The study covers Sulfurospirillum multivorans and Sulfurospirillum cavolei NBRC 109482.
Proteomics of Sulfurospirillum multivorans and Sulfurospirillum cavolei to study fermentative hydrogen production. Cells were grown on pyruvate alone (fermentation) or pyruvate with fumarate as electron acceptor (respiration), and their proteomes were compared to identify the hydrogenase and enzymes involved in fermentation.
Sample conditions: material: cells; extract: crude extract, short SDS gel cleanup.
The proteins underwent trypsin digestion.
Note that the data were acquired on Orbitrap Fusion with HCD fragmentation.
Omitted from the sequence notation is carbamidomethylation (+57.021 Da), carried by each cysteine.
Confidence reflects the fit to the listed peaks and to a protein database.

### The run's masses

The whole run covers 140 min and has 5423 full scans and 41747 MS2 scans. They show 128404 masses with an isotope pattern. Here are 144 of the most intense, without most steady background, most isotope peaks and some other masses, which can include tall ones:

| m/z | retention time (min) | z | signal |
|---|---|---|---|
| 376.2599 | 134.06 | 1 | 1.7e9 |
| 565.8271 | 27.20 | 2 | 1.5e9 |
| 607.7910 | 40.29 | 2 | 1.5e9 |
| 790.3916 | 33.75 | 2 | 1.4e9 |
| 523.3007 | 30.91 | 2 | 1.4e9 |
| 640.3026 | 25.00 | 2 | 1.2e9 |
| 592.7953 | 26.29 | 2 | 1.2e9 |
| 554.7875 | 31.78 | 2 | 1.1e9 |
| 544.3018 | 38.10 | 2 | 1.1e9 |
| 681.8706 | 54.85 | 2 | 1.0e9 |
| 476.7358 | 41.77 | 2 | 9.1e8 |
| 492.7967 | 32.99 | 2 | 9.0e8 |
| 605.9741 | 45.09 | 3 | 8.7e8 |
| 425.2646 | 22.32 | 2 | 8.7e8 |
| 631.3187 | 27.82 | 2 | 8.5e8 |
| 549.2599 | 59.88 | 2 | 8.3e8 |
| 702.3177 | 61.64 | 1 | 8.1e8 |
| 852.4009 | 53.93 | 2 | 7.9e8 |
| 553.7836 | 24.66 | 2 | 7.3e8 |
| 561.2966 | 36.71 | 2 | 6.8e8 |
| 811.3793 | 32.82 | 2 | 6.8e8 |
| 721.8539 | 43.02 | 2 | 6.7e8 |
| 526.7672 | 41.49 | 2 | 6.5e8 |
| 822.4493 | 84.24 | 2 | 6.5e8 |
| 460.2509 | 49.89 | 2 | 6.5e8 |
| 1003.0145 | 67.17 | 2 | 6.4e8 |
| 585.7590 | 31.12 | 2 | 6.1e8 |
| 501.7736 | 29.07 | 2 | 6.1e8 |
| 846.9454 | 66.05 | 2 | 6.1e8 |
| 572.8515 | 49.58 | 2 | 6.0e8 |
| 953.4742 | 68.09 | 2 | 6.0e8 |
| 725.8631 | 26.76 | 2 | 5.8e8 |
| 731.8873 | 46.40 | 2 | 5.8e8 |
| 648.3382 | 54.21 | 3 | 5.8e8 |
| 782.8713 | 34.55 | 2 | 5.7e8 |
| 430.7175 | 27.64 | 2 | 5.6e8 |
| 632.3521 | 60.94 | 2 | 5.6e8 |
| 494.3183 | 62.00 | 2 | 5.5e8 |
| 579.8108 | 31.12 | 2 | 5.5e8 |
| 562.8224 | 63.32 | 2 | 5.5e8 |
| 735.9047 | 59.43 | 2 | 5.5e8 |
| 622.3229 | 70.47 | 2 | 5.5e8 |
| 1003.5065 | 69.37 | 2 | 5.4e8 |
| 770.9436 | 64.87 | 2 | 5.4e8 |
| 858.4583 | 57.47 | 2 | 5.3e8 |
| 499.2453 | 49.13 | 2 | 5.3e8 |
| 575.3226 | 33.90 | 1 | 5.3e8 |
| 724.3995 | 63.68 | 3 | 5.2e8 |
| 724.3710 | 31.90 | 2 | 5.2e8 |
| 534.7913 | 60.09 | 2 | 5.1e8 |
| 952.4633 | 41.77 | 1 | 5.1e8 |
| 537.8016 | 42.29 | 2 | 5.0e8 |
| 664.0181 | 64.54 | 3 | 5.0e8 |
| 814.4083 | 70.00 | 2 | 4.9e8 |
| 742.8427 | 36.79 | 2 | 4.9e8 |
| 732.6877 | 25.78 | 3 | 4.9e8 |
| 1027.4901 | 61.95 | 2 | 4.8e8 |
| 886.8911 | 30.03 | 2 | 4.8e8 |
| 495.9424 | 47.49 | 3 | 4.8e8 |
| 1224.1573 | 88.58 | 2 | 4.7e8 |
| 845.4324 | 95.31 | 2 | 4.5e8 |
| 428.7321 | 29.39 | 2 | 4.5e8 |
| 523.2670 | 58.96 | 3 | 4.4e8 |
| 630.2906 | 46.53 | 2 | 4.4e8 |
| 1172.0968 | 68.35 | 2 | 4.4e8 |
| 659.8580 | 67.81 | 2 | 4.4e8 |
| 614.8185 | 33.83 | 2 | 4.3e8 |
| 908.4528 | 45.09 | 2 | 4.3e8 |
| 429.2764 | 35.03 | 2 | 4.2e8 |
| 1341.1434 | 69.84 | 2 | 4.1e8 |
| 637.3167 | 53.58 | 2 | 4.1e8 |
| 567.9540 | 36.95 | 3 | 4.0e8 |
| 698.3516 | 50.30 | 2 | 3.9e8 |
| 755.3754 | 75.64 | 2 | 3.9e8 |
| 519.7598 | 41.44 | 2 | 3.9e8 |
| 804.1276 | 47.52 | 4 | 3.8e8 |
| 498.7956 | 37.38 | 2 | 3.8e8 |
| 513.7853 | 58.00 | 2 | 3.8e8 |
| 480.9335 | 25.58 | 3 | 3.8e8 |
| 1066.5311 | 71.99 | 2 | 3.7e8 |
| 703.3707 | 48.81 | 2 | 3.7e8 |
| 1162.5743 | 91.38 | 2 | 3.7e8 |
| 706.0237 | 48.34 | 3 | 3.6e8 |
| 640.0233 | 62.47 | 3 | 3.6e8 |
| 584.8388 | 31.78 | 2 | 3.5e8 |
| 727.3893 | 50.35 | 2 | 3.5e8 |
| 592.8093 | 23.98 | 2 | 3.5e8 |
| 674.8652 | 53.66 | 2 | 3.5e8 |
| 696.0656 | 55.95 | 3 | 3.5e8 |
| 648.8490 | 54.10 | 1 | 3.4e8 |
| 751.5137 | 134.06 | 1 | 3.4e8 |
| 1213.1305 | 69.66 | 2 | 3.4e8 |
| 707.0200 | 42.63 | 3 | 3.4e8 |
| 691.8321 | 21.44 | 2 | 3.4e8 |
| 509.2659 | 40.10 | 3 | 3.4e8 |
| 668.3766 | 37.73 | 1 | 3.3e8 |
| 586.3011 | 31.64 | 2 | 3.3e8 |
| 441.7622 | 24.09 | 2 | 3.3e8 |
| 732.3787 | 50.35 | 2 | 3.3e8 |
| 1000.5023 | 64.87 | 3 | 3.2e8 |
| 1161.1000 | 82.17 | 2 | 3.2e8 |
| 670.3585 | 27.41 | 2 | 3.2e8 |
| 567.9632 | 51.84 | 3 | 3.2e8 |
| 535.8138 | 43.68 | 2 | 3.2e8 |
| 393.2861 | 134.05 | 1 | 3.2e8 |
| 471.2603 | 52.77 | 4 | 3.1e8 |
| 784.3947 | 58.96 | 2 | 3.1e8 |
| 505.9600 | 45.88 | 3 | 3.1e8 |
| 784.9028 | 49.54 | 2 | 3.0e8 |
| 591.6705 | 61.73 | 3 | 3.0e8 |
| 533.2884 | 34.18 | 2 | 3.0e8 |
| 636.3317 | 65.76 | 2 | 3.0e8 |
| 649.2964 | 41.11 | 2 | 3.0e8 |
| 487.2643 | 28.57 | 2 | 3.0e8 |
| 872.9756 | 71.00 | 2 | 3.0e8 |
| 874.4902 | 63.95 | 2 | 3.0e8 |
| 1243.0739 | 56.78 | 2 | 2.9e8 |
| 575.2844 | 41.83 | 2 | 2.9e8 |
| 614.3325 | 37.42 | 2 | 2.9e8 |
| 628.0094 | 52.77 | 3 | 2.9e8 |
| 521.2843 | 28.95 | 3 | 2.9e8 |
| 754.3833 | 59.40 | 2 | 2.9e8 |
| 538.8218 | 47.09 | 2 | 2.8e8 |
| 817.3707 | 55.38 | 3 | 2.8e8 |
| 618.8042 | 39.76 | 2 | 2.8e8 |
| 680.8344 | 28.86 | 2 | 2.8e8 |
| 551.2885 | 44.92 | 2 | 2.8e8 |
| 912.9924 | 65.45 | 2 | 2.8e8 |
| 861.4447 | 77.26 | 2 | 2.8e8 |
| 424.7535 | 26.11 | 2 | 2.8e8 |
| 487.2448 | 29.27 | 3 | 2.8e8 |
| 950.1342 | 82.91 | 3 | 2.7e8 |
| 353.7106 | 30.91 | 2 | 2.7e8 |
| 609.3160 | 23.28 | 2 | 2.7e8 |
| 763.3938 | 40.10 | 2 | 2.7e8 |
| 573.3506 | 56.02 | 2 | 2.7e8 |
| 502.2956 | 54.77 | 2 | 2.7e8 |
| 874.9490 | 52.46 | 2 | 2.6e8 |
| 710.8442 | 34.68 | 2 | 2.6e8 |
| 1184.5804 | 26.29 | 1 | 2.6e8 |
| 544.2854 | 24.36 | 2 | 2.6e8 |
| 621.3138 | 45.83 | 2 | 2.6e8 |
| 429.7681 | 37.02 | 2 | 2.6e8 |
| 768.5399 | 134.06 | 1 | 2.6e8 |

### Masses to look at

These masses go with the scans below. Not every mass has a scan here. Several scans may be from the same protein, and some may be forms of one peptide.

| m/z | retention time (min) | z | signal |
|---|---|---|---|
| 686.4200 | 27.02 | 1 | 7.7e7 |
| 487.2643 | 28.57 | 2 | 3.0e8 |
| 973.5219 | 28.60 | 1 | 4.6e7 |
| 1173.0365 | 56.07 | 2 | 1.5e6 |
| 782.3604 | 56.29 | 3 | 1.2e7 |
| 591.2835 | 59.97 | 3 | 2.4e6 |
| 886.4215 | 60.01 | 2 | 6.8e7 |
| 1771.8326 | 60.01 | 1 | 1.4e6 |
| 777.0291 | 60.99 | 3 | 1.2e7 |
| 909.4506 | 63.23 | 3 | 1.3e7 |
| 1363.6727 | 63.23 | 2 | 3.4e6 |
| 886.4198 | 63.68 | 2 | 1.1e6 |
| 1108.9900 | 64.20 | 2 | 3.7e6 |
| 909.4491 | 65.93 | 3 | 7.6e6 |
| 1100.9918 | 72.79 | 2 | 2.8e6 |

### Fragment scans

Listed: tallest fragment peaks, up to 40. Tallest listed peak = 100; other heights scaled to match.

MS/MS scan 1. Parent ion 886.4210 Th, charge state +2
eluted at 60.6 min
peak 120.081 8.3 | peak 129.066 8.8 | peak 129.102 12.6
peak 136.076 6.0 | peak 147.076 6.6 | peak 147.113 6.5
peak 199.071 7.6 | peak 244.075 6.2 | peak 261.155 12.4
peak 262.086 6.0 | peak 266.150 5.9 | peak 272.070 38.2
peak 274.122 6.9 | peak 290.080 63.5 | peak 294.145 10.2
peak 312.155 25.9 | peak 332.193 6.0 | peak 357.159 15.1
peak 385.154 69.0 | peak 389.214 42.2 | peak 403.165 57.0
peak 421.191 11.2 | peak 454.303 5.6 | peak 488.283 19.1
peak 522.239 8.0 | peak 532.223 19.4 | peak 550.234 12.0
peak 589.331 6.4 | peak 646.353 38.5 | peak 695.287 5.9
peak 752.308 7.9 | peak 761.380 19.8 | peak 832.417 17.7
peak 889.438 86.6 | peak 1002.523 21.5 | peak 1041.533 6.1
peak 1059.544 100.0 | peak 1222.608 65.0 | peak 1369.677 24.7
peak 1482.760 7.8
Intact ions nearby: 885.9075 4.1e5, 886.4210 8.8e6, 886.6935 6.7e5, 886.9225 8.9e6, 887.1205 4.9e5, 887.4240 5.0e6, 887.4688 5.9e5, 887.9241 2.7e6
Marked peaks:
m/z 1059.54: y12
m/z 889.44: y10
m/z 385.15: b3-18
m/z 1222.61: y13
m/z 290.08: b2
m/z 403.17: b3
m/z 389.21: y4
m/z 646.35: y7
m/z 272.07: b2-18
m/z 1369.68: y14
m/z 1002.52: y11
m/z 761.38: y8
m/z 532.22: b4-18
m/z 488.28: y5
m/z 832.42: y9
m/z 129.10: y1-18
m/z 261.16: y2
m/z 550.23: b4
m/z 421.19: internal CLF
m/z 129.07: internal GA
m/z 120.08: imm(F)
m/z 522.24: a4
m/z 752.31: b6-18
m/z 1482.76: y15
m/z 274.12: internal CL
m/z 147.11: y1
m/z 589.33: y6
m/z 1041.53: y12-18
m/z 136.08: imm(Y)
m/z 262.09: a2
m/z 332.19: y3
m/z 695.29: b5-18
Possible identities:
- ECLFYGLGADGTVGANK [very high, 99%]

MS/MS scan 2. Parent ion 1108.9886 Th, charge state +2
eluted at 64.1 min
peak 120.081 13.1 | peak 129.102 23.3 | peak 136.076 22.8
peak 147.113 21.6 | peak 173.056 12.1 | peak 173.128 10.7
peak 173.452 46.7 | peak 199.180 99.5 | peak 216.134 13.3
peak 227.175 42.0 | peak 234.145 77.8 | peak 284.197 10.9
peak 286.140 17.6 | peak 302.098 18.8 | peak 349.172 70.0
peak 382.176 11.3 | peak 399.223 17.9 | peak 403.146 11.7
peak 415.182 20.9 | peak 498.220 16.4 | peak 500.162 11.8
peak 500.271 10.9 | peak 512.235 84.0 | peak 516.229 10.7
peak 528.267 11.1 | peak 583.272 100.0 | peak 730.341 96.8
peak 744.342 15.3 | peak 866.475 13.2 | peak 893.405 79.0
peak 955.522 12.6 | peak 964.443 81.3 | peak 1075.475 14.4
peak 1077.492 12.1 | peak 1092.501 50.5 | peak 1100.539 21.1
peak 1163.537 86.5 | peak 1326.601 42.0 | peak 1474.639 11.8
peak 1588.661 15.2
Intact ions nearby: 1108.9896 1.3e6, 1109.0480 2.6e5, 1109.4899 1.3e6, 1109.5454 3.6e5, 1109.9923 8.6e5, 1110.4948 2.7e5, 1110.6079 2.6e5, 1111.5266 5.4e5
Marked peaks:
m/z 583.27: y5
m/z 199.18: a2
m/z 730.34: y6
m/z 1163.54: y10
m/z 512.24: y4
m/z 964.44: y8
m/z 893.41: y7
m/z 234.15: y2
m/z 349.17: y3
m/z 1092.50: y9
m/z 227.18: b2
m/z 1326.60: y11
m/z 129.10: y1-18
m/z 136.08: imm(Y)
m/z 147.11: y1
m/z 415.18: internal IGDE
m/z 302.10: internal GDE
m/z 399.22: b4
m/z 286.14: internal IGD
m/z 744.34: b7
m/z 1588.66: y13
m/z 1075.48: y9-17
m/z 216.13: y2-18
m/z 120.08: imm(F)
m/z 173.06: internal GD
m/z 403.15: internal GDET
m/z 382.18: internal AYF
m/z 528.27: b5
m/z 500.27: a5
m/z 284.20: b3
Possible identities:
- IIGDETDM(ox)YAQAYFAYDSK [very high, 99%]

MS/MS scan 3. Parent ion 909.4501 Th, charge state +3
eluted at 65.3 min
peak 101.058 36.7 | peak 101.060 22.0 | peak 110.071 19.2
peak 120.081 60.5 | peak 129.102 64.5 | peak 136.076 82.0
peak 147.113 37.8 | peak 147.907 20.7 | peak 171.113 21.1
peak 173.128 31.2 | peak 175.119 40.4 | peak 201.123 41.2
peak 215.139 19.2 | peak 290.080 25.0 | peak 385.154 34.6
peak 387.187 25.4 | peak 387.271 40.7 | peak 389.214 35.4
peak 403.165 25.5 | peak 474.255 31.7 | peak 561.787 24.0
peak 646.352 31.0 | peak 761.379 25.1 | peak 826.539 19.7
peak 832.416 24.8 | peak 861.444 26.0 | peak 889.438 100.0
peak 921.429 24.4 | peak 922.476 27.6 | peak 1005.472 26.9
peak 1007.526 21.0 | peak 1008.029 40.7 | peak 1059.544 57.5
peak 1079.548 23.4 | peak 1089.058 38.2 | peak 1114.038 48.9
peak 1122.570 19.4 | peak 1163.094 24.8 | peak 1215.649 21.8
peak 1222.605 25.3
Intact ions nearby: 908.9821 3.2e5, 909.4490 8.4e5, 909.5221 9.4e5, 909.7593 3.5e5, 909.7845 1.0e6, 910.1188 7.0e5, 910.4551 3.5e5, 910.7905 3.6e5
Compared with scan 1, the neutral mass is about 954.50 Da heavier. The peaks in common include scan 1's y1, y4, y7, y8, y9, y10, y12 and y13.
Marked peaks:
m/z 889.44: y10
m/z 136.08: imm(Y)
m/z 129.10: y1-18
m/z 120.08: imm(F)
m/z 1059.54: y12
m/z 1114.04: y21^2
m/z 201.12: b2
m/z 147.11: y1
m/z 389.21: y4
m/z 385.15: internal ECL-18
m/z 173.13: a2
m/z 646.35: y7
m/z 403.17: internal ECL
m/z 387.19: internal SLGE
m/z 1222.61: y13
m/z 761.38: y8
m/z 290.08: internal EC
m/z 832.42: y9
m/z 171.11: internal LG
Possible identities:
- ISLGEPETKECLFYGLGADGTVGANK [high, 90%]

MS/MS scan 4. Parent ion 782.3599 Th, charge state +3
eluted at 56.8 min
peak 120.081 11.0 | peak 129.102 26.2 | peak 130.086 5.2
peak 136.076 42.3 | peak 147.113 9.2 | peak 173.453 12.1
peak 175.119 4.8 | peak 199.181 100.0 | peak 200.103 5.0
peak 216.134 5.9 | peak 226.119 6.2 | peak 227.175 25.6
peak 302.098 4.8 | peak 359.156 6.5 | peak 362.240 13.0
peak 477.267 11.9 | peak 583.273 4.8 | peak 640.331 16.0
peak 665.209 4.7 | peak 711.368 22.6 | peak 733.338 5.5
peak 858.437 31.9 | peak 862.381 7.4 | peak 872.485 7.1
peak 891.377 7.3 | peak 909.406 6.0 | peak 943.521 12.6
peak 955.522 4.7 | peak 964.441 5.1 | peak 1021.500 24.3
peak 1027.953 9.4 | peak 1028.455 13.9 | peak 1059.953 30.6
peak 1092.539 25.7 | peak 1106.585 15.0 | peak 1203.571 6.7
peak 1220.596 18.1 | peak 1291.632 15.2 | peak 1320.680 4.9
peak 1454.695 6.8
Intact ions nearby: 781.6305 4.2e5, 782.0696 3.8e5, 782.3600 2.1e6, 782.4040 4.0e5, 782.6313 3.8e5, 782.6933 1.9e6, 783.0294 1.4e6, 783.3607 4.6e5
Relative to scan 2, this peptide measures about 128.10 Da heavier. Shared peaks include that scan's b2 and y1. Shifted by that mass: scan 2's y2 to 362.24 (y3 here), y3 to 477.27 (y4 here), y4 to 640.33 (y5 here), y5 to 711.37 (y6 here), y6 to 858.44 (y7 here).
Marked peaks:
m/z 199.18: a2
m/z 136.08: imm(Y)
m/z 858.44: y7
m/z 1059.95: y18^2
m/z 129.10: y1-18
m/z 1092.54: y9
m/z 227.18: b2
m/z 1021.50: y8
m/z 711.37: y6
m/z 1220.60: y10
m/z 640.33: y5
m/z 1291.63: y11
m/z 1028.46: y18-64^2 iso1
m/z 362.24: y3
m/z 477.27: y4
m/z 120.08: imm(F)
m/z 1027.95: y18-64^2
m/z 147.11: y1
m/z 891.38: b8
m/z 1454.70: y12
m/z 1203.57: y10-17
m/z 909.41: y15^2
m/z 216.13: internal SK
m/z 130.09: y1-17
m/z 200.10: internal AQ
m/z 302.10: internal GDE
Possible identities:
- IIGDETDM(ox)YAQAYFAYDSKK [very high, 99%]

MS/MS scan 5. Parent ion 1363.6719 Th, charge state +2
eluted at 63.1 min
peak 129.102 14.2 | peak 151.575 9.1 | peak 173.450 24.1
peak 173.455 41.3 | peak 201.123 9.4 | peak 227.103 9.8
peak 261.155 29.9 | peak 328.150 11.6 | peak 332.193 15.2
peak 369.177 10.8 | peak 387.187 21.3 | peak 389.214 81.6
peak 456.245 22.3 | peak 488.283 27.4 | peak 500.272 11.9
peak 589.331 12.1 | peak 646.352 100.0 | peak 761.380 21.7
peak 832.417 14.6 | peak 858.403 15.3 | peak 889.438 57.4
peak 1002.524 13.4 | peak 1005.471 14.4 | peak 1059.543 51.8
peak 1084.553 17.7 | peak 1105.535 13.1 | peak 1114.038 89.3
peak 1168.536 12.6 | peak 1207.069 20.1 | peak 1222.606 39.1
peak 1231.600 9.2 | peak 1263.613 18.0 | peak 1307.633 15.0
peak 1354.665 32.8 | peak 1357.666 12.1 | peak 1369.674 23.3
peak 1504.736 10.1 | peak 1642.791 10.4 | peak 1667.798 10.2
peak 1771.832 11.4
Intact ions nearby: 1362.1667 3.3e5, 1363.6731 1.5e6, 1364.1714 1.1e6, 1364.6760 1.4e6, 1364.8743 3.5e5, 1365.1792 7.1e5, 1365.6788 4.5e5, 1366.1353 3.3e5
The same neutral mass as scan 3, in a different charge state, but 2 min earlier. Shared peaks include scan 3's y4, y7, y8, y9, y10, y12, y13 and y21^2.
Marked peaks:
m/z 646.35: y7
m/z 1114.04: y21^2
m/z 389.21: y4
m/z 889.44: y10
m/z 1059.54: y12
m/z 1222.61: y13
m/z 1354.67: parent-18^2
m/z 261.16: y2
m/z 488.28: y5
m/z 1369.67: y14
m/z 456.25: internal PETK
m/z 761.38: y8
m/z 387.19: internal SLGE
m/z 1207.07: y23^2
m/z 1263.61: y24^2
m/z 1084.55: b10
m/z 332.19: y3
m/z 832.42: y9
m/z 129.10: y1-18
m/z 1002.52: y11
m/z 1105.54: y21-17^2
m/z 1357.67: b12
m/z 589.33: y6
m/z 500.27: b5
m/z 328.15: internal PET
m/z 1771.83: y17
m/z 1642.79: y16
m/z 1667.80: b14
m/z 1504.74: b13
m/z 227.10: internal EP
m/z 201.12: b2
Possible identities:
- ISLGEPETKECLFYGLGADGTVGANK [very high, 99%]

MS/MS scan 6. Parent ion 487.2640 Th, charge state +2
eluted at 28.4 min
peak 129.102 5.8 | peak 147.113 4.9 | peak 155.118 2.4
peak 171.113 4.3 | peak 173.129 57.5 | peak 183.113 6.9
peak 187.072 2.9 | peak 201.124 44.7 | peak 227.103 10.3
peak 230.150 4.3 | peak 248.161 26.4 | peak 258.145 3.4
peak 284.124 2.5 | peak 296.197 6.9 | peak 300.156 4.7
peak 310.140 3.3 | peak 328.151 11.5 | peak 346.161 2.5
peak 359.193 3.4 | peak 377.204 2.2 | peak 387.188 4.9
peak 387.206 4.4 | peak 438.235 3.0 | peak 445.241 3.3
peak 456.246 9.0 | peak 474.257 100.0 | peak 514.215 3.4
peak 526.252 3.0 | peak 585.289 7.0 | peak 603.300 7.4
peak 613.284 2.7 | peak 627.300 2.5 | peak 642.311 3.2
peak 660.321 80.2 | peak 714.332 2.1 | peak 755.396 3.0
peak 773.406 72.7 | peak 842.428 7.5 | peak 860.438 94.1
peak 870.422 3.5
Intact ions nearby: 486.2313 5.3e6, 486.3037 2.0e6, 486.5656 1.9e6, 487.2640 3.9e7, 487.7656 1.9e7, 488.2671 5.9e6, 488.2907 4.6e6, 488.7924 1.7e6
Marked peaks:
m/z 474.26: y4
m/z 860.44: y8
m/z 660.32: y6
m/z 773.41: y7
m/z 173.13: a2
m/z 201.12: b2
m/z 248.16: y2
m/z 328.15: internal PET
m/z 227.10: internal EP
m/z 456.25: y4-18
m/z 842.43: y8-18
m/z 603.30: y5
m/z 585.29: y5-18
m/z 183.11: b2-18
m/z 296.20: b3-18
m/z 129.10: y1-18
m/z 387.19: internal SLGE
m/z 147.11: y1
m/z 300.16: internal LGE
m/z 387.21: y7^2
m/z 230.15: y2-18
m/z 171.11: internal LG
m/z 258.15: internal SLG
m/z 359.19: y3-18
m/z 310.14: internal PET-18
m/z 642.31: y6-18
m/z 755.40: y7-18
m/z 187.07: internal GE
m/z 284.12: internal GEP
m/z 377.20: y3
Possible identities:
- ISLGEPETK [very high, 99%]

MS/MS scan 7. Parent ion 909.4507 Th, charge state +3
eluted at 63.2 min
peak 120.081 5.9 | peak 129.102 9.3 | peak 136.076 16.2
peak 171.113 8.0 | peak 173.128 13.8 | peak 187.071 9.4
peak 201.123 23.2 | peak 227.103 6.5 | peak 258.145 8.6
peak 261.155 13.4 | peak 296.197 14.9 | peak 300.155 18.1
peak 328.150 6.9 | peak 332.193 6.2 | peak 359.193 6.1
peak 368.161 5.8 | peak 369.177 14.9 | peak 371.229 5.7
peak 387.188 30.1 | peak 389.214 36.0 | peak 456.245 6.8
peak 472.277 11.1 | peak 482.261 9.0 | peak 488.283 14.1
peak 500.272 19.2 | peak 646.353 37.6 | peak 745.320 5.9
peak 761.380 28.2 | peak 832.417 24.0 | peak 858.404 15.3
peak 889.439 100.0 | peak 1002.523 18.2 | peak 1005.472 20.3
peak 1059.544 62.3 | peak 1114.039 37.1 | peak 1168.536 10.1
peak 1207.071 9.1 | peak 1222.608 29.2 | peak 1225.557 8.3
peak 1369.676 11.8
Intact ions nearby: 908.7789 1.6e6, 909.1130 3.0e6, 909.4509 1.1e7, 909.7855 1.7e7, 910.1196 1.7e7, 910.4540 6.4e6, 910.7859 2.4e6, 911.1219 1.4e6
The same neutral mass as scan 5, at another charge and at about the same time. Recurring here: scan 5's y9, y10, y11, y12, y13, y14, y21^2 and y23^2.
Marked peaks:
m/z 889.44: y10
m/z 1059.54: y12
m/z 646.35: y7
m/z 1114.04: y21^2
m/z 389.21: y4
m/z 387.19: internal SLGE
m/z 1222.61: y13
m/z 761.38: y8
m/z 832.42: y9
m/z 201.12: b2
m/z 500.27: b5
m/z 1002.52: y11
m/z 300.16: internal LGE
m/z 136.08: imm(Y)
m/z 296.20: b3-18
m/z 488.28: y5
m/z 173.13: a2
m/z 261.16: y2
m/z 1369.68: y14
m/z 472.28: a5
m/z 187.07: internal GE
m/z 129.10: y1-18
m/z 1207.07: y23^2
m/z 482.26: b5-18
m/z 258.15: internal KE
m/z 171.11: internal LG
m/z 328.15: internal PET
m/z 456.25: internal PETK
m/z 227.10: internal EP
m/z 332.19: y3
m/z 359.19: internal ETK
m/z 745.32: internal PETKEC
m/z 120.08: imm(F)
m/z 368.16: internal FYG
m/z 371.23: b4
Possible identities:
- ISLGEPETKECLFYGLGADGTVGANK [very high, 99%]

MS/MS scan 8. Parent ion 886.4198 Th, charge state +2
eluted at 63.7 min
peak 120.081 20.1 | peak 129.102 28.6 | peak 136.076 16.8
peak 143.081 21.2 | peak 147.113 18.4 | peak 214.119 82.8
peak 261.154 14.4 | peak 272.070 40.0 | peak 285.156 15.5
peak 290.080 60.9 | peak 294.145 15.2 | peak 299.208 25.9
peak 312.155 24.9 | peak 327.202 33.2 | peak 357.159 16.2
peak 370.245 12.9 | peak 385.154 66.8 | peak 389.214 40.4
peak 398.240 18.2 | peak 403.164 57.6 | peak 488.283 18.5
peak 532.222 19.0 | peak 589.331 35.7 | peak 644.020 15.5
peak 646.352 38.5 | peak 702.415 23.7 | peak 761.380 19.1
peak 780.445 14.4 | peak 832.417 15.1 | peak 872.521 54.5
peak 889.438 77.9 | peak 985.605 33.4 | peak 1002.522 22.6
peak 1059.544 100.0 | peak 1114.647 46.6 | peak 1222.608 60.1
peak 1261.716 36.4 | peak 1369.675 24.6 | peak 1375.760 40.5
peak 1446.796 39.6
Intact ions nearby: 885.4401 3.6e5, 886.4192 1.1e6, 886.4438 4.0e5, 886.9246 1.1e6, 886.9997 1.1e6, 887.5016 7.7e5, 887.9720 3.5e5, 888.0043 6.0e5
Same precursor as scan 1, but 3 min later. The peaks in common include that scan's y7, y8, y9, y10, y11, y12, y13 and y14.
Marked peaks:
m/z 1059.54: y12
m/z 889.44: y10
m/z 385.15: b3-18
m/z 290.08: b2
m/z 1222.61: y13
m/z 403.16: b3
m/z 389.21: y4
m/z 272.07: b2-18
m/z 646.35: y7
m/z 589.33: y6
m/z 129.10: y1-18
m/z 1369.68: y14
m/z 1002.52: y11
m/z 120.08: imm(F)
m/z 761.38: y8
m/z 532.22: b4-18
m/z 488.28: y5
m/z 147.11: y1
m/z 136.08: imm(Y)
m/z 832.42: y9
m/z 261.15: y2
Possible identities:
- ECLFYGLGADGTVGANK [very high, 99%]
Likely co-fragmented peptide: AAALANFELGLLAENKK (2+, m/z 887.00): b2 143.08, b3 214.12, b4 327.20, b5 398.24, y6 702.42, y8 872.52, y9 985.61, y10 1114.65, y11 1261.72, y12 1375.76, y13 1446.80

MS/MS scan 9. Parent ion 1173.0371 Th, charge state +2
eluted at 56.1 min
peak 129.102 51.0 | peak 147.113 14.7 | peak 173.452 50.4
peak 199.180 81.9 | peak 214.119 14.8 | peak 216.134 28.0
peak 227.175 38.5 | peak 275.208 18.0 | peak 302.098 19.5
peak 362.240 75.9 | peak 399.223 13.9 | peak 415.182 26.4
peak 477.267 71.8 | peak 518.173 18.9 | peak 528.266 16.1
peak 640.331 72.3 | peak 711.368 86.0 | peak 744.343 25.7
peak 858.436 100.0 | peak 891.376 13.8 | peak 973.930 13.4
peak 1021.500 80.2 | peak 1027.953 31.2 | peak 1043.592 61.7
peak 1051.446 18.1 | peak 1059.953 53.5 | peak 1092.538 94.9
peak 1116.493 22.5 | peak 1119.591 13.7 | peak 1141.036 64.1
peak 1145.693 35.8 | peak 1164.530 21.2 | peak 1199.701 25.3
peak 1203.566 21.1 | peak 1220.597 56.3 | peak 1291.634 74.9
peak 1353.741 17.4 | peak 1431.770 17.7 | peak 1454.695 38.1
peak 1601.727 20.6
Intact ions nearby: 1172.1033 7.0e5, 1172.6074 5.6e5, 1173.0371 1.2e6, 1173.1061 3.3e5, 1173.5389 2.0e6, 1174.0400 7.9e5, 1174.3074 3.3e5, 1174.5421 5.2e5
Same neutral mass as scan 4, in a different charge state. The peaks in common include scan 4's y6, y7, y8, y9, y10, y11, y12 and y18^2.
Marked peaks:
m/z 858.44: y7
m/z 1092.54: y9
m/z 711.37: y6
m/z 199.18: a2
m/z 1021.50: y8
m/z 362.24: y3
m/z 1291.63: y11
m/z 640.33: y5
m/z 477.27: y4
m/z 1141.04: parent-64^2
m/z 1220.60: y10
m/z 1059.95: y18^2
m/z 129.10: y1-18
m/z 227.18: b2
m/z 1454.70: y12
m/z 1027.95: y18-64^2
m/z 216.13: internal SK
m/z 415.18: internal IGDE
m/z 744.34: b7
m/z 1116.49: y19^2
m/z 1164.53: parent-17^2
m/z 1203.57: y10-17
m/z 1601.73: y13
m/z 302.10: internal GDE
m/z 1051.45: y18-17^2
m/z 275.21: y2
m/z 528.27: b5
m/z 147.11: y1
m/z 399.22: b4
m/z 891.38: b8
m/z 973.93: y16^2
Possible identities:
- IIGDETDM(ox)YAQAYFAYDSKK [very high, 99%]

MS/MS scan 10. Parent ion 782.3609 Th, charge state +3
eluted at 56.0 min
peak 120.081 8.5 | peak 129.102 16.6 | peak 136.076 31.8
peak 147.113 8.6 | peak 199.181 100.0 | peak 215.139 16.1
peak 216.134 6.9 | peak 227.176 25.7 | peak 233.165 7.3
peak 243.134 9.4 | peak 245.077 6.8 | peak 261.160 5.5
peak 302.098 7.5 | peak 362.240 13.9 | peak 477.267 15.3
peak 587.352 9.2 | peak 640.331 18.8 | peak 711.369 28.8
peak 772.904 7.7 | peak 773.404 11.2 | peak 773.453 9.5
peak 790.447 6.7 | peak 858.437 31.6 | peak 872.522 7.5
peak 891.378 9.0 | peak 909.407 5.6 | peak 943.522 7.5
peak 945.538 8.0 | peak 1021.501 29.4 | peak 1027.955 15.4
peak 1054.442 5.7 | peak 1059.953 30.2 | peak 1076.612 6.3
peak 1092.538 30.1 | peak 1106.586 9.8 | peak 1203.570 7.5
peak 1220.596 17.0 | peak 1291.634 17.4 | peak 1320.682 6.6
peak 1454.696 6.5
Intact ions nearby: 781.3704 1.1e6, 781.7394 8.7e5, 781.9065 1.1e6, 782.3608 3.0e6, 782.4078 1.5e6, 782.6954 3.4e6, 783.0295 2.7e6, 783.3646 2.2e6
The same neutral mass as scan 9, at another charge and at about the same time. Shared peaks include scan 9's y6, y7, y8, y9, y10, y11, y12 and y18^2.
Marked peaks:
m/z 199.18: a2
m/z 136.08: imm(Y)
m/z 858.44: y7
m/z 1059.95: y18^2
m/z 1092.54: y9
m/z 1021.50: y8
m/z 711.37: y6
m/z 227.18: b2
m/z 640.33: y5
m/z 1291.63: y11
m/z 1220.60: y10
m/z 129.10: y1-18
m/z 1027.96: y18-64^2
m/z 477.27: y4
m/z 362.24: y3
m/z 891.38: b8
m/z 147.11: y1
m/z 120.08: imm(F)
m/z 1203.57: y10-17
m/z 302.10: internal GDE
m/z 216.13: internal SK
m/z 245.08: internal DE
m/z 1454.70: y12
m/z 1054.44: b9
m/z 909.41: y15^2
Possible identities:
- IIGDETDM(ox)YAQAYFAYDSKK [very high, 99%]

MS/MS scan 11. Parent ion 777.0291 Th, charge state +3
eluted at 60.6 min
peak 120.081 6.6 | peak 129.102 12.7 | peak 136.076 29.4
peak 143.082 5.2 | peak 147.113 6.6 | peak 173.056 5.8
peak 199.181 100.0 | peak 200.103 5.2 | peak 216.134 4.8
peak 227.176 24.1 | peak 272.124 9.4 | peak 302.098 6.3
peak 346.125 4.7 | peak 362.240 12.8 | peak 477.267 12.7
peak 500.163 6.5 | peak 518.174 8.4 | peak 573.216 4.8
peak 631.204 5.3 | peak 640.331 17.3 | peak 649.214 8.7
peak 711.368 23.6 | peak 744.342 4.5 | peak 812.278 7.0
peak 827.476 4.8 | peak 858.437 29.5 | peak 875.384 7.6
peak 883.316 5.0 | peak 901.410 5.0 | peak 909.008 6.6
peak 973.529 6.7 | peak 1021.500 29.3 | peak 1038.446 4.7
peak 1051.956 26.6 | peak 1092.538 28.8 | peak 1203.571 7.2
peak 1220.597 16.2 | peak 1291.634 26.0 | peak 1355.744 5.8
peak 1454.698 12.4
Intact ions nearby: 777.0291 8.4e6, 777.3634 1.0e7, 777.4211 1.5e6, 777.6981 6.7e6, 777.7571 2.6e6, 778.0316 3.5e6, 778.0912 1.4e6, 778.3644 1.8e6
Against scan 4, this peptide measures about 15.99 Da lighter. The peaks in common include that scan's y5, y6, y7, y8, y9, y10, y11 and y12. Shifted by that mass, divided by the ion's charge: that scan's b8 to 875.38, y15^2 to 901.41, y18^2 to 1051.96.
Marked peaks:
m/z 199.18: a2
m/z 858.44: y7
m/z 136.08: imm(Y)
m/z 1021.50: y8
m/z 1092.54: y9
m/z 1051.96: y18^2
m/z 1291.63: y11
m/z 227.18: b2
m/z 711.37: y6
m/z 640.33: y5
m/z 1220.60: y10
m/z 362.24: y3
m/z 129.10: y1-18
m/z 477.27: y4
m/z 1454.70: y12
m/z 875.38: b8
m/z 1203.57: y10-17
m/z 120.08: imm(F)
m/z 147.11: y1
m/z 302.10: internal GDE
m/z 173.06: internal GD
m/z 200.10: internal AQ
m/z 901.41: y15^2
m/z 216.13: internal SK
m/z 1038.45: b9
m/z 346.13: internal DET
m/z 744.34: b7
Possible identities:
- IIGDETDMYAQAYFAYDSKK [very high, 99%]

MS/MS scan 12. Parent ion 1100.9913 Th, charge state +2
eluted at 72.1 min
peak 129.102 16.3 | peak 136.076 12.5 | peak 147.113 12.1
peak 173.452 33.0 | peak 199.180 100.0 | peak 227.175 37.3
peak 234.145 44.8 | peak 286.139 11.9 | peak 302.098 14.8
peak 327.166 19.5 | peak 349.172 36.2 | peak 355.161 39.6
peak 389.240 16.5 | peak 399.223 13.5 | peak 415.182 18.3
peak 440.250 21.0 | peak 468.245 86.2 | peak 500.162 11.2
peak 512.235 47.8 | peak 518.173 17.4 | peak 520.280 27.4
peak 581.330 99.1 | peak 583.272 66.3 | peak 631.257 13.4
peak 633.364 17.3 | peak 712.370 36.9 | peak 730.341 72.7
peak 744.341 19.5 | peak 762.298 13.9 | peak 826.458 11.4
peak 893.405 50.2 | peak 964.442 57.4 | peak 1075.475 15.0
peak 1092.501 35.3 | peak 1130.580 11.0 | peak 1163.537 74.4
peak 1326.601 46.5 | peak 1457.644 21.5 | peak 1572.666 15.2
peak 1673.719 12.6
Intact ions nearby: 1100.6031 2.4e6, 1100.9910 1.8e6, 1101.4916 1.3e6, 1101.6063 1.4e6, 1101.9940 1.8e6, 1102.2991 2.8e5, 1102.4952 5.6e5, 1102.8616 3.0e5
Against scan 2, the neutral mass is about 15.99 Da lighter. The peaks in common include that scan's y4, y5, y6, y7, y8, y9, y10 and y11. Shifted by that mass: scan 2's y13 to 1572.67.
Marked peaks:
m/z 199.18: a2
m/z 1163.54: y10
m/z 730.34: y6
m/z 583.27: y5
m/z 964.44: y8
m/z 893.41: y7
m/z 512.24: y4
m/z 1326.60: y11
m/z 234.15: y2
m/z 227.18: b2
m/z 349.17: y3
m/z 1092.50: y9
m/z 1457.64: y12
m/z 744.34: b7
m/z 415.18: internal IGDE
m/z 129.10: y1-18
m/z 1572.67: y13
m/z 1075.48: y9-17
m/z 302.10: internal GDE
m/z 399.22: b4
m/z 1673.72: y14
m/z 136.08: imm(Y)
m/z 147.11: y1
m/z 286.14: internal IGD
Possible identities:
- IIGDETDMYAQAYFAYDSK [very high, 99%]

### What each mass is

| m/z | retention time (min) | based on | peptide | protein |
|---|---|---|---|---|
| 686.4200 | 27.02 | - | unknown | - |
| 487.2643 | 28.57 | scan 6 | ISLGEPETK | por |
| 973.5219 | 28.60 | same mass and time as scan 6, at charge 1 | ISLGEPETK | por |
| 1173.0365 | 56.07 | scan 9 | IIGDETDM(ox)YAQAYFAYDSKK | por |
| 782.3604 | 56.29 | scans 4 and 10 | IIGDETDM(ox)YAQAYFAYDSKK | por |
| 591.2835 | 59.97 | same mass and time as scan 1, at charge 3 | ECLFYGLGADGTVGANK | por |
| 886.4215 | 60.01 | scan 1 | ECLFYGLGADGTVGANK | por |
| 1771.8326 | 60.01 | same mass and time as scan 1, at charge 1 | ECLFYGLGADGTVGANK | por |
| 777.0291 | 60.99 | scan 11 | IIGDETDMYAQAYFAYDSKK | por |
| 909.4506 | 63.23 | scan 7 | ISLGEPETKECLFYGLGADGTVGANK | por |
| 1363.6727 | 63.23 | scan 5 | ISLGEPETKECLFYGLGADGTVGANK | por |
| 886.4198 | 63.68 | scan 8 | ECLFYGLGADGTVGANK | por |
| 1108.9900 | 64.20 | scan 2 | IIGDETDM(ox)YAQAYFAYDSK | por |
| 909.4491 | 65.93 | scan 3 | ISLGEPETKECLFYGLGADGTVGANK | por |
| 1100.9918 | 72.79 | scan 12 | IIGDETDMYAQAYFAYDSK | por |

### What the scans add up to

- Scans 1, 2, 3, 4, 5, 6, 7, 8, 9, 10, 11 and 12: 5 peptides of Pyruvate-ferredoxin/flavodoxin oxidoreductase (por, A0AA86AQI5). These scans cover residues 409-434 and 439-458 of its 1187 residues.